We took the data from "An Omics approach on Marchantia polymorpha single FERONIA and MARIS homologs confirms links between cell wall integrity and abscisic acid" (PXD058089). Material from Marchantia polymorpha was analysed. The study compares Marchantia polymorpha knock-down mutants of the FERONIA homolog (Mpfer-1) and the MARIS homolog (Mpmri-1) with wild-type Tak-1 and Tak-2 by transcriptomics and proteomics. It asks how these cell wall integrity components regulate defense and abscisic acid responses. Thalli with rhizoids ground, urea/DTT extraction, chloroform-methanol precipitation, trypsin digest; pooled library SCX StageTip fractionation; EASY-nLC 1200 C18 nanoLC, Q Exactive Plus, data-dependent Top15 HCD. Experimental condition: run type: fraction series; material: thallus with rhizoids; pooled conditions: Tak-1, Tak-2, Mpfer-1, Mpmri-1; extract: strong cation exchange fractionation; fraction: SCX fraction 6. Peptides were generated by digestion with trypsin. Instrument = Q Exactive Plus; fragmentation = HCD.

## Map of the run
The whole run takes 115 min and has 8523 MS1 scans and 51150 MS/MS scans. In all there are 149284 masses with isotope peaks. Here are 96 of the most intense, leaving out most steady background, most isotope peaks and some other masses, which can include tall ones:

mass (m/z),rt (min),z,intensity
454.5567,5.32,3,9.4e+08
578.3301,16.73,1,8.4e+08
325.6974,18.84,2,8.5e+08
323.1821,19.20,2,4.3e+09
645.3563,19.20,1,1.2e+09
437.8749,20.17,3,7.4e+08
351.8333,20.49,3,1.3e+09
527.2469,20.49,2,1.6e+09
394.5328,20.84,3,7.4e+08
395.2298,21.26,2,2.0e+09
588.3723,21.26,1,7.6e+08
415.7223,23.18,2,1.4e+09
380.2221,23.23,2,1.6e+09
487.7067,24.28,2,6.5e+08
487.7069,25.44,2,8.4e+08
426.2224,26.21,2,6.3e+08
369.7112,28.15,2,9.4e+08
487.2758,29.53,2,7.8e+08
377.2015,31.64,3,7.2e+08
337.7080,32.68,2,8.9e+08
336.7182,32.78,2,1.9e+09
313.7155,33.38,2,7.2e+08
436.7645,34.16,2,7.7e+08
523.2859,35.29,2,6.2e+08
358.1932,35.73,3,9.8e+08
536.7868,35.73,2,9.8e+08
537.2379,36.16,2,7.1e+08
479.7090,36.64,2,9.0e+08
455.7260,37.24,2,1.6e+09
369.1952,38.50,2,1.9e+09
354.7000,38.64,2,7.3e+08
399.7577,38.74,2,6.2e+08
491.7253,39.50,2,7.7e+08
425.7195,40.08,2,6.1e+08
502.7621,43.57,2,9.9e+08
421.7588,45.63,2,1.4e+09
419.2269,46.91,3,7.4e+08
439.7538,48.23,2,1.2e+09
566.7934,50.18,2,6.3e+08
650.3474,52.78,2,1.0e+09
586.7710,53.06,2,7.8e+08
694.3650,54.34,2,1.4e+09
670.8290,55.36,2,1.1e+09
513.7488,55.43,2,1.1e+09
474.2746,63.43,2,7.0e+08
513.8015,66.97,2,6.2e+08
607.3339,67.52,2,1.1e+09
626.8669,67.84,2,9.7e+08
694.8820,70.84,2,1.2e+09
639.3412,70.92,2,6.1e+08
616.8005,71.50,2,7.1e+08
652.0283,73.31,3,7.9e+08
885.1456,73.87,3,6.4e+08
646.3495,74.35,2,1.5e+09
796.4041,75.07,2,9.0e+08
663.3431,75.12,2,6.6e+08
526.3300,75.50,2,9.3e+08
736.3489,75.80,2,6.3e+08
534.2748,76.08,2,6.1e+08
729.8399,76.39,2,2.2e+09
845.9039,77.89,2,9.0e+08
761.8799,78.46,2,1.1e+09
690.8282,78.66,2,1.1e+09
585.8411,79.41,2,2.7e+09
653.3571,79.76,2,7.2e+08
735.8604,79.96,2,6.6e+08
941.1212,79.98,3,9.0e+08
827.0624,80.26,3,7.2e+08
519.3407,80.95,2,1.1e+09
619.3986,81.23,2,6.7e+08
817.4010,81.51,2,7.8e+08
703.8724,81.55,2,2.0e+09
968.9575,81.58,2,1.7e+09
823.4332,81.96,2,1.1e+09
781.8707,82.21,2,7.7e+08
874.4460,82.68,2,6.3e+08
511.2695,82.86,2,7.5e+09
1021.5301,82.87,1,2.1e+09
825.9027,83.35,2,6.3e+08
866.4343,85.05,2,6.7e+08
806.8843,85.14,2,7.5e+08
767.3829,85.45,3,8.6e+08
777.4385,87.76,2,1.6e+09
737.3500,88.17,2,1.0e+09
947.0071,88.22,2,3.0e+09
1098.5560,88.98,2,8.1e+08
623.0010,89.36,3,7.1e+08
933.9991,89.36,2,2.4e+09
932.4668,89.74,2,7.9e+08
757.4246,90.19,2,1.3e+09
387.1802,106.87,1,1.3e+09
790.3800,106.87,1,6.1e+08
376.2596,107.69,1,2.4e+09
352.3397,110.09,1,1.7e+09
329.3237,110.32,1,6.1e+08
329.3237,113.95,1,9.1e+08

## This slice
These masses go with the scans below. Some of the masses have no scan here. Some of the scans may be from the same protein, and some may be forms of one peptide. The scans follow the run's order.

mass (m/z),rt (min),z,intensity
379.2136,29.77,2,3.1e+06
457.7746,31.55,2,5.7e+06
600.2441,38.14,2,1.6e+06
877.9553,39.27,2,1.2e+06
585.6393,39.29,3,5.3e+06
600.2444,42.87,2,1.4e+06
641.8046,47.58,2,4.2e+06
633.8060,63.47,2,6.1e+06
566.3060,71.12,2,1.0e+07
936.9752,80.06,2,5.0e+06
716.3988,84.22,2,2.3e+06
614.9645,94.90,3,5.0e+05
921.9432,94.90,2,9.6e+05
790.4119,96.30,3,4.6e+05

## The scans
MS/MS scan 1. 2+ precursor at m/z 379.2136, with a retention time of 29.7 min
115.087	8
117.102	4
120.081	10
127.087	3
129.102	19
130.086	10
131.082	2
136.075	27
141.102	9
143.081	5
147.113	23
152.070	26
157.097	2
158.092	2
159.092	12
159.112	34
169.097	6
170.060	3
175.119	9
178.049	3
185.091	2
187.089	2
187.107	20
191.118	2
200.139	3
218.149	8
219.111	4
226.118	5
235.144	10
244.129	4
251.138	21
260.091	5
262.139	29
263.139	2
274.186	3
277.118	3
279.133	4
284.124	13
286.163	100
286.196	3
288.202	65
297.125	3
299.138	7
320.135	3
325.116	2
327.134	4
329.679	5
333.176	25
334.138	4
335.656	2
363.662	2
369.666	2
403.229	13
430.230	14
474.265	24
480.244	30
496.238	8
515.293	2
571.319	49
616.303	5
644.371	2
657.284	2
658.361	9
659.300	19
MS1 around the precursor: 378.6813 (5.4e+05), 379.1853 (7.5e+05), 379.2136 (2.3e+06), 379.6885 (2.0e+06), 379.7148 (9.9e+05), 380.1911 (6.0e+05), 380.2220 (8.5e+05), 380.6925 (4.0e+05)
Best hit: VSPADIR
Confidence: 0.99
Fragment assignments:
157.097,internal SP-CO
158.092,y(1)-NH3
159.112,a(2)
169.097,b(2)-H2O
175.119,y(1)
185.091,internal SP
187.107,b(2)
284.124,internal PAD
286.163,y(5)++
288.202,y(2)
329.679,y(6)++
403.229,y(3)
474.265,y(4)
571.319,y(5)

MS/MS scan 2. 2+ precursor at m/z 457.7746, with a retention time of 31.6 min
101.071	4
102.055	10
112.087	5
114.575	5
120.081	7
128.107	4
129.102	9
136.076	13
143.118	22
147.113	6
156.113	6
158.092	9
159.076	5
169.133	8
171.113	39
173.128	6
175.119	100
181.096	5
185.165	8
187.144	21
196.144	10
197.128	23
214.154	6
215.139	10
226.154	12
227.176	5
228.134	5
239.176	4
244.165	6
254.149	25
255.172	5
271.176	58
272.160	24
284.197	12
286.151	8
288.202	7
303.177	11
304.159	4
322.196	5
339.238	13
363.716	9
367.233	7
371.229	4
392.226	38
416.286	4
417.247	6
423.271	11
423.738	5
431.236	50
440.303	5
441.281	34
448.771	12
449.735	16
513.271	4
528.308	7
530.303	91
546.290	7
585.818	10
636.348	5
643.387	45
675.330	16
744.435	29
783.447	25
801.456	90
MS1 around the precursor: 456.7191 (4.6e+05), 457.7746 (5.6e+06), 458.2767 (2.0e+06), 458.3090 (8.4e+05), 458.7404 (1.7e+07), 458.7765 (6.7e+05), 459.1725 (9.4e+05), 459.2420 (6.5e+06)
Best hit: IGTLVQQR
Confidence: 0.99
Fragment assignments:
101.071,imm(Q)
112.087,imm(R-NH3)
143.118,a(2)
158.092,y(1)-NH3
159.076,internal GT
171.113,b(2)
175.119,y(1)
187.144,internal TL-CO
197.128,internal TL-H2O
215.139,internal TL
228.134,internal VQ
244.165,a(3)
254.149,b(3)-H2O
272.160,b(3)
286.151,y(2)-NH3
303.177,y(2)
322.196,y(5)++
363.716,y(6)-H2O++
367.233,b(4)-H2O
371.229,internal GTLV
392.226,y(7)-H2O++
431.236,y(3)
448.771,parent-H2O++
530.303,y(4)
643.387,y(5)
744.435,y(6)
783.447,y(7)-H2O
801.456,y(7)

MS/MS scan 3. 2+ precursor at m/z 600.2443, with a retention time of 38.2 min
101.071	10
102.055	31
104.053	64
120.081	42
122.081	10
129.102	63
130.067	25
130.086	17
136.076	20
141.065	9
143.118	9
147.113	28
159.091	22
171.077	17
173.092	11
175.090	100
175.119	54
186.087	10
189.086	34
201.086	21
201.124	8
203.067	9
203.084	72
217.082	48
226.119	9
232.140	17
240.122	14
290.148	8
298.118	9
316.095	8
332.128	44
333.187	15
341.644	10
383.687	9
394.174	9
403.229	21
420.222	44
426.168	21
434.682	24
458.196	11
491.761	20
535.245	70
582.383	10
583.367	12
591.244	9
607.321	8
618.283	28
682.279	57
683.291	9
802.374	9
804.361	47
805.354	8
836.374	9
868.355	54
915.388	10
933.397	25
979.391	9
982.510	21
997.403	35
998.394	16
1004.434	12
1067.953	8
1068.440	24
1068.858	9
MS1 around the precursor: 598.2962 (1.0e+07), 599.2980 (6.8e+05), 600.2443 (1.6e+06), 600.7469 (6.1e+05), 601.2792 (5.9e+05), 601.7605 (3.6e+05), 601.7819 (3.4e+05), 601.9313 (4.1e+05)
Best hit: MAEWM(ox)DSTGR
Confidence: 0.99
Fragment assignments:
102.055,imm(E)
104.053,imm(M)
159.091,imm(W)
171.077,internal ST-H2O
173.092,internal AE-CO
175.090,a(2)
175.119,y(1)
189.086,internal ST
201.086,internal AE
203.067,internal DS
203.084,b(2)
232.140,y(2)
332.128,b(3)
333.187,y(3)
341.644,y(6)++
420.222,y(4)
426.168,y(7)-NH3++
434.682,y(7)++
535.245,y(5)
591.244,parent-H2O++
618.283,y(6)-CH4SO
682.279,y(6)
804.361,y(7)-CH4SO
868.355,y(7)
933.397,y(8)-CH4SO
979.391,y(8)-H2O
997.403,y(8)
1004.434,y(9)-CH4SO
1068.440,y(9)

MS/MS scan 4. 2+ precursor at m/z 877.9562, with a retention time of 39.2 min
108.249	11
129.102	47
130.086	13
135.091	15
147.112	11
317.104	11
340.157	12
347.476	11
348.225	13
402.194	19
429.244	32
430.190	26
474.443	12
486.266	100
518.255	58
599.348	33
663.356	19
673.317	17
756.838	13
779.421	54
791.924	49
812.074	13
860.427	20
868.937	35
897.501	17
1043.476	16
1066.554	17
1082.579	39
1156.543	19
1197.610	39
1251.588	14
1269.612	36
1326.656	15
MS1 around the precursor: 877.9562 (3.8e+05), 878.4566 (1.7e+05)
Best hit: GDSGLKDGQGQIIGPGQK
Confidence: 0.99
Fragment assignments:
129.102,y(1)-H2O
130.086,y(1)-NH3
147.112,y(1)
317.104,b(4)
340.157,internal GPGQ
402.194,a(5)
429.244,y(4)
430.190,b(5)
486.266,y(5)
599.348,y(6)
663.356,y(13)++
673.317,b(7)
791.924,y(16)++
868.937,parent-H2O++
897.501,y(9)
1043.476,b(11)
1082.579,y(11)
1156.543,b(12)
1197.610,y(12)
1269.612,b(13)
1326.656,b(14)

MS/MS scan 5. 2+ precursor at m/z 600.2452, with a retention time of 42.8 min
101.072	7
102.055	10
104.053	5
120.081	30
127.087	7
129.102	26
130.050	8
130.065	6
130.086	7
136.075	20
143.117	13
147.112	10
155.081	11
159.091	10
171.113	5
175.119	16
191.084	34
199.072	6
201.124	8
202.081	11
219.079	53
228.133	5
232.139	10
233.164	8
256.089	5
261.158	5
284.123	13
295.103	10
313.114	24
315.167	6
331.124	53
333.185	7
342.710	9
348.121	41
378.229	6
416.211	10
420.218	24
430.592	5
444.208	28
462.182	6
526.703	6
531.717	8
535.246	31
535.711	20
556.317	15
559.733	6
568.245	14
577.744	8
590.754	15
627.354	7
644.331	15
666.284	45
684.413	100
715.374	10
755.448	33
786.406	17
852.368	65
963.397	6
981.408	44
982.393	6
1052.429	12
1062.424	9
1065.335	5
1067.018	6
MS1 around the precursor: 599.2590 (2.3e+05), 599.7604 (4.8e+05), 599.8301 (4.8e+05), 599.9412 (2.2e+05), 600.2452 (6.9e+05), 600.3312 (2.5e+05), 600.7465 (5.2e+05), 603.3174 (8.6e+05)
Same precursor as scan 3, but 5 min later. A modification may sit on another residue here, which would move the fragments between the two sites. Shared peaks include that scan's y(1), y(2), y(3), y(4) and y(5).
Best hit: M(ox)AEWMDSTGR
Confidence: 0.99
Fragment assignments:
102.055,imm(E)
104.053,imm(M)
155.081,b(2)-CH4SO
159.091,imm(W)
175.119,y(1)
191.084,a(2)
219.079,b(2)
232.139,y(2)
284.123,b(3)-CH4SO
333.185,y(3)
348.121,b(3)
420.218,y(4)
535.246,y(5)
568.245,parent-CH4SO++
666.284,y(6)
852.368,y(7)
963.397,y(8)-H2O
981.408,y(8)
1052.429,y(9)

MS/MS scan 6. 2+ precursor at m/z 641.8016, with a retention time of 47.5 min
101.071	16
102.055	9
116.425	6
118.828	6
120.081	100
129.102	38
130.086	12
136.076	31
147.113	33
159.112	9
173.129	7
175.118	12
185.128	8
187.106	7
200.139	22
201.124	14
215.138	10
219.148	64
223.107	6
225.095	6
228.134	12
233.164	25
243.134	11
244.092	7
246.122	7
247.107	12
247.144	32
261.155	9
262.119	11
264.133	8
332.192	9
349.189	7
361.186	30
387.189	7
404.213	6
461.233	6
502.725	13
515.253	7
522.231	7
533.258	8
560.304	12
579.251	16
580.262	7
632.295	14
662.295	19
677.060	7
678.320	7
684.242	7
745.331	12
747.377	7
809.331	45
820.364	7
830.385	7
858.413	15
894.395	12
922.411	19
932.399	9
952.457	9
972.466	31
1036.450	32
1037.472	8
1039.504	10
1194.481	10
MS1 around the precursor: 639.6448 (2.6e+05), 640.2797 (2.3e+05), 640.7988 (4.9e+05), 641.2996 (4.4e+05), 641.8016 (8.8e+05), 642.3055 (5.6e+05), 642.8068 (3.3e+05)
Best hit: VFNIM(ox)EEQEK
Confidence: 0.99
Fragment assignments:
101.071,imm(Q)
102.055,imm(E)
120.081,imm(F)
129.102,y(1)-H2O
130.086,y(1)-NH3
147.113,y(1)
200.139,internal NI-CO
219.148,a(2)
228.134,internal NI
247.144,b(2)
262.119,internal FN
361.186,b(3)
387.189,y(3)-NH3
404.213,y(3)
515.253,y(4)-H2O
533.258,y(4)
662.295,y(5)
745.331,y(6)-CH4SO
809.331,y(6)
858.413,y(7)-CH4SO
922.411,y(7)
972.466,y(8)-CH4SO
1036.450,y(8)

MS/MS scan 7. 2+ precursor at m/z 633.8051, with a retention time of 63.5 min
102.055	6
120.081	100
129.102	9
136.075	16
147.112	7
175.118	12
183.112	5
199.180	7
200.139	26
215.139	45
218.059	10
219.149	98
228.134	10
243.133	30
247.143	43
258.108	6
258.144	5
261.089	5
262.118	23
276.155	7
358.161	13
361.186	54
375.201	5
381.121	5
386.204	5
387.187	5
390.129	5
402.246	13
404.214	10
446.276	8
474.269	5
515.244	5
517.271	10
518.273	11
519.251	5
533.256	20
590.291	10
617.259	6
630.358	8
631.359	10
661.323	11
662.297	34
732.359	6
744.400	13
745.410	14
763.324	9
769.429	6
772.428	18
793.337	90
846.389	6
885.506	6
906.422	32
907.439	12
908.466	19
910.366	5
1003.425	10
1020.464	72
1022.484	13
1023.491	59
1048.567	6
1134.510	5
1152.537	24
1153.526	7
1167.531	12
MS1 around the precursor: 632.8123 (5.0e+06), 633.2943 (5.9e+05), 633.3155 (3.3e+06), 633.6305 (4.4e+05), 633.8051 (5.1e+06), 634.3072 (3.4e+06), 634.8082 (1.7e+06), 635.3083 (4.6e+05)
Compared with scan 6, this peptide measures about 15.99 Da lighter. Shared peaks include scan 6's b(2), b(3), y(1), y(3), y(4) and y(5). Shifted by that mass: that scan's y(6) to 793.337, y(7) to 906.422, y(8) to 1020.464.
Best hit: VFNIMEEQEK
Confidence: 0.99
Fragment assignments:
102.055,imm(E)
120.081,imm(F)
129.102,y(1)-H2O
147.112,y(1)
200.139,internal NI-CO
219.149,a(2)
228.134,internal NI
247.143,b(2)
258.108,internal EQ
258.144,y(2)-H2O
261.089,internal ME
262.118,internal FN
276.155,y(2)
361.186,b(3)
375.201,internal FNI
386.204,y(3)-H2O
387.187,y(3)-NH3
390.129,internal MEE
404.214,y(3)
446.276,a(4)
474.269,b(4)
515.244,y(4)-H2O
533.256,y(4)
662.297,y(5)
793.337,y(6)
906.422,y(7)
1020.464,y(8)
1167.531,y(9)

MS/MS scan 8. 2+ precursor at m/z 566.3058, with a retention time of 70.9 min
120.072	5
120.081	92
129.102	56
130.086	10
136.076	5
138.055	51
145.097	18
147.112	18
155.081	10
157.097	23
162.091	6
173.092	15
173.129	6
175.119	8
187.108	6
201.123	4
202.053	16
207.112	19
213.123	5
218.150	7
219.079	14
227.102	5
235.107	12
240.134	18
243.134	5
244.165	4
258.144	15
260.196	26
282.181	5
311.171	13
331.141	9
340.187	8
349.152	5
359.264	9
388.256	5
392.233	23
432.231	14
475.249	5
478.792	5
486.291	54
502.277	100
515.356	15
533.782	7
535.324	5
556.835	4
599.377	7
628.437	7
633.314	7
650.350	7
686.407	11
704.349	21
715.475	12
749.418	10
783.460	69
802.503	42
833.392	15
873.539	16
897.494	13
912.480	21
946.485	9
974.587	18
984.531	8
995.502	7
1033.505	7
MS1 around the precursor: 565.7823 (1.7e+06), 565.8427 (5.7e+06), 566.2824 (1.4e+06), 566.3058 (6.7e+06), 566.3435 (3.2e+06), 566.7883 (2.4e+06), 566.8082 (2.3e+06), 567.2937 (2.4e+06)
Best hit: FSNPSLPELK
Confidence: 0.99
Fragment assignments:
120.081,imm(F)
129.102,y(1)-H2O
130.086,y(1)-NH3
147.112,y(1)
207.112,a(2)
235.107,b(2)
260.196,y(2)
331.141,b(3)-H2O
340.187,internal LPE
349.152,b(3)
392.233,y(7)++
486.291,y(4)
599.377,y(5)
686.407,y(6)
783.460,y(7)
897.494,y(8)
984.531,y(9)
Another precursor seems to contribute: GVTASSIGVVLK/2 at m/z 565.84, with b(2) 157.097, b(3) 258.144, y(3) 359.264, y(5) 515.356, y(6) 628.437, y(8) 802.503, y(9) 873.539, y(10) 974.587

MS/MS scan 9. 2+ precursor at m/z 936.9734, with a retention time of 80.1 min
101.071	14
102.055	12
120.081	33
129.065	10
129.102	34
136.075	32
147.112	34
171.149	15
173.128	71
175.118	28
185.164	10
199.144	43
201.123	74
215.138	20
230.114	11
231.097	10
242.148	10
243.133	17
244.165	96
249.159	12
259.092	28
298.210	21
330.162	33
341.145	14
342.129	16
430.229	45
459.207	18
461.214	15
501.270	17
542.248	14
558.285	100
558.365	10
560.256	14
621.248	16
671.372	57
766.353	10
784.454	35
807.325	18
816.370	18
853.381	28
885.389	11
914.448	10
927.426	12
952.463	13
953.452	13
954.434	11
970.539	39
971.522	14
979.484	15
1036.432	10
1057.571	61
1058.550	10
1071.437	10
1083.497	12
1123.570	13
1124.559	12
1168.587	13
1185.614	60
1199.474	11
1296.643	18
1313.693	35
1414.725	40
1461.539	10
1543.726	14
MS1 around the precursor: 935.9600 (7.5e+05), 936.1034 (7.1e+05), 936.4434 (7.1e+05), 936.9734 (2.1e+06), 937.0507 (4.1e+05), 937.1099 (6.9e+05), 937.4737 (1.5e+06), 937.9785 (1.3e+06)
Best hit: SLEETQQSWLLGAGEPK
Confidence: 0.99
Fragment assignments:
101.071,imm(Q)
102.055,imm(E)
129.065,internal GA
129.102,y(1)-H2O
147.112,y(1)
173.128,a(2)
201.123,b(2)
215.138,internal LE-CO
230.114,internal TQ
231.097,internal ET
242.148,internal LGA
243.133,internal LE
244.165,y(2)
259.092,internal EE
330.162,b(3)
430.229,y(4)
459.207,b(4)
501.270,y(5)
542.248,b(5)-H2O
558.285,y(6)
560.256,b(5)
671.372,y(7)
784.454,y(8)
816.370,b(7)
885.389,b(8)-H2O
970.539,y(9)
1057.571,y(10)
1168.587,y(11)-NH3
1185.614,y(11)
1296.643,y(12)-NH3
1313.693,y(12)
1414.725,y(13)

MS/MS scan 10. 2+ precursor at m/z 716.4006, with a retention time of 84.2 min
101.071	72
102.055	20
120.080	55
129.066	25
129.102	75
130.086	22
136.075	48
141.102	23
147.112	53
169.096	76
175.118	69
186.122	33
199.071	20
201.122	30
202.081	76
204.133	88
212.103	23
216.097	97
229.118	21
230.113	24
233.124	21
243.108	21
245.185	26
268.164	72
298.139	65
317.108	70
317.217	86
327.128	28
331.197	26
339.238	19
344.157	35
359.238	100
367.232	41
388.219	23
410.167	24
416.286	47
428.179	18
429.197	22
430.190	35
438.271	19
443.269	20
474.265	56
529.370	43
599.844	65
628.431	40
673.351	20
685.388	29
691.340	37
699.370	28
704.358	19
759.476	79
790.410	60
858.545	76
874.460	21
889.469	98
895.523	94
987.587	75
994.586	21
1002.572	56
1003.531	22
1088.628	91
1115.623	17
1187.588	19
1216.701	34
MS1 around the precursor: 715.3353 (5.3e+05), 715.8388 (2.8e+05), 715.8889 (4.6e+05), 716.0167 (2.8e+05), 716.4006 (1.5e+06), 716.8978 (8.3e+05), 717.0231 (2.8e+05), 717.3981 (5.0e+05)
Best hit: TNQTEVMVLVLGK
Confidence: 0.99
Fragment assignments:
101.071,imm(Q)
102.055,imm(E)
129.102,y(1)-H2O
130.086,y(1)-NH3
147.112,y(1)
186.122,y(2)-H2O
199.071,b(2)-NH3
204.133,y(2)
216.097,b(2)
317.217,y(3)
327.128,b(3)-NH3
344.157,b(3)
416.286,y(4)
428.179,b(4)-NH3
443.269,internal VMVL
529.370,y(5)
599.844,y(11)-H2O++
628.431,y(6)
759.476,y(7)
858.545,y(8)
987.587,y(9)
1088.628,y(10)
1216.701,y(11)
Another precursor seems to contribute: NSDILVVAC(cam)ALEK/2 at m/z 716.38, with b(2) 202.081, b(3) 317.108, b(4) 430.190, y(6) 691.340, y(7) 790.410

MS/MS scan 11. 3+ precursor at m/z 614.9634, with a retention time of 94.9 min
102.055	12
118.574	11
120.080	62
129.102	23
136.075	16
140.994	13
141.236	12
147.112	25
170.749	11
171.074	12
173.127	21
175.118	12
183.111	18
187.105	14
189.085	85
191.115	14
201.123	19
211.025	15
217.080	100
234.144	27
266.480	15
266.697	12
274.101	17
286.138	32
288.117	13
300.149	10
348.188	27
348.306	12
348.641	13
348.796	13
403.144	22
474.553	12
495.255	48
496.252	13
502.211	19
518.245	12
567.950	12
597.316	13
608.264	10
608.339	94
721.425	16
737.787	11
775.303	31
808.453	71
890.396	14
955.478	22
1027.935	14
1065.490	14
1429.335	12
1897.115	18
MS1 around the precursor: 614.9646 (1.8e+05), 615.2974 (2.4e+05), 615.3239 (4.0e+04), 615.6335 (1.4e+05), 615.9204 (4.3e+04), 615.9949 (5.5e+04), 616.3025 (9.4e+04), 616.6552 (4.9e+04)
Best hit: SEADVASDLM(ox)SILFNSK
Confidence: 0.99
Fragment assignments:
102.055,imm(E)
120.080,imm(F)
129.102,y(1)-H2O
147.112,y(1)
173.127,internal SI-CO
183.111,internal SI-H2O
189.085,a(2)
201.123,internal SI
217.080,b(2)
234.144,y(2)
274.101,internal ASD
286.138,internal ADV
288.117,b(3)
348.188,y(3)
403.144,b(4)
495.255,y(4)
502.211,b(5)
608.339,y(5)
721.425,y(6)
775.303,b(8)
808.453,y(7)
955.478,y(8)

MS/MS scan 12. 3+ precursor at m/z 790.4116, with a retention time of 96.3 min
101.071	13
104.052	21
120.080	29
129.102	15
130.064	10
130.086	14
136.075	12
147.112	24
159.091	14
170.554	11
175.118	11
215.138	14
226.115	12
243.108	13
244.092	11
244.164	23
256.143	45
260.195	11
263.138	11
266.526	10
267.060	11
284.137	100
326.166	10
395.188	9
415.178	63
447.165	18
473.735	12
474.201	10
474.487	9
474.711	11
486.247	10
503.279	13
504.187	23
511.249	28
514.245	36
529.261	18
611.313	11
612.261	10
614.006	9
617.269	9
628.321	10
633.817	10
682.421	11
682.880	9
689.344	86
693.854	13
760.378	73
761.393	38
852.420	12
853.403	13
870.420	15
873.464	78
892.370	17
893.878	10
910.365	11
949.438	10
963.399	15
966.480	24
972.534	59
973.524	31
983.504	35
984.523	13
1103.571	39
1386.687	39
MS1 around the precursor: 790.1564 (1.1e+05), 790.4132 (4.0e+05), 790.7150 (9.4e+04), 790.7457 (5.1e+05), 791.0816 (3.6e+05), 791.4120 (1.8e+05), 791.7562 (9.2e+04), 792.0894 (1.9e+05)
Best hit: EITNAVNAGIPWMVIAGENELK
Confidence: 0.99
Fragment assignments:
104.052,imm(M)
129.102,y(1)-H2O
130.086,y(1)-NH3
147.112,y(1)
159.091,imm(W)
215.138,a(2)
243.108,internal NAG
244.092,internal EN
256.143,internal PW-CO
260.195,y(2)
284.137,internal PW
326.166,b(3)-H2O
415.178,internal PWM
486.247,y(4)-NH3
503.279,y(4)
511.249,b(5)-H2O
514.245,internal PWMV
529.261,b(5)
628.321,b(6)
689.344,y(6)
693.854,y(12)++
760.378,y(7)
852.420,b(9)-H2O
853.403,b(9)-NH3
870.420,b(9)
873.464,y(8)
966.480,b(10)-NH3
972.534,y(9)
983.504,b(10)
1103.571,y(10)
1386.687,y(12)

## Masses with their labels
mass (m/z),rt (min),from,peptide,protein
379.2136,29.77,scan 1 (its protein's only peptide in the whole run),VSPADIR,LSM1 (rests on one peptide)
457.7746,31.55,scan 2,IGTLVQQR,"Histidine--tRNA ligase, cytoplasmic (A0A176WGV7)"
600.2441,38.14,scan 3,MAEWM(ox)DSTGR,"Histidine--tRNA ligase, cytoplasmic (A0A176WGV7)"
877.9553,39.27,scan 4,GDSGLKDGQGQIIGPGQK,Endoglucanase (A0A176W4R4)
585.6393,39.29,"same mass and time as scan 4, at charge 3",GDSGLKDGQGQIIGPGQK,Endoglucanase (A0A176W4R4)
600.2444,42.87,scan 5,M(ox)AEWMDSTGR,"Histidine--tRNA ligase, cytoplasmic (A0A176WGV7)"
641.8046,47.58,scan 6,VFNIM(ox)EEQEK,"Histidine--tRNA ligase, cytoplasmic (A0A176WGV7)"
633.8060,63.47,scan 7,VFNIMEEQEK,"Histidine--tRNA ligase, cytoplasmic (A0A176WGV7)"
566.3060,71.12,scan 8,FSNPSLPELK,"Histidine--tRNA ligase, cytoplasmic (A0A176WGV7)"
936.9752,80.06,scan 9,SLEETQQSWLLGAGEPK,Endoglucanase (A0A176W4R4)
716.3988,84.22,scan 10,TNQTEVMVLVLGK,"Histidine--tRNA ligase, cytoplasmic (A0A176WGV7)"
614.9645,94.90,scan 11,SEADVASDLM(ox)SILFNSK,"Histidine--tRNA ligase, cytoplasmic (A0A176WGV7)"
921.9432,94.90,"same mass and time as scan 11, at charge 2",SEADVASDLM(ox)SILFNSK,"Histidine--tRNA ligase, cytoplasmic (A0A176WGV7)"
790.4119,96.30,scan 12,EITNAVNAGIPWMVIAGENELK,"Histidine--tRNA ligase, cytoplasmic (A0A176WGV7)"

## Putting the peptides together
- Scans 2, 3, 5, 6, 7, 8, 10, 11 and 12: 7 peptides of Histidine--tRNA ligase, cytoplasmic (AXG93_3415s1320, A0A176WGV7). These scans cover residues 252-268, 392-401, 534-543, 772-779, 886-895, 903-915 and 948-969 of its 1002 residues.
- Scans 4 and 9: 2 peptides of Endoglucanase (AXG93_3911s1370, A0A176W4R4). These scans cover residues 34-50 and 133-150 of its 620 residues.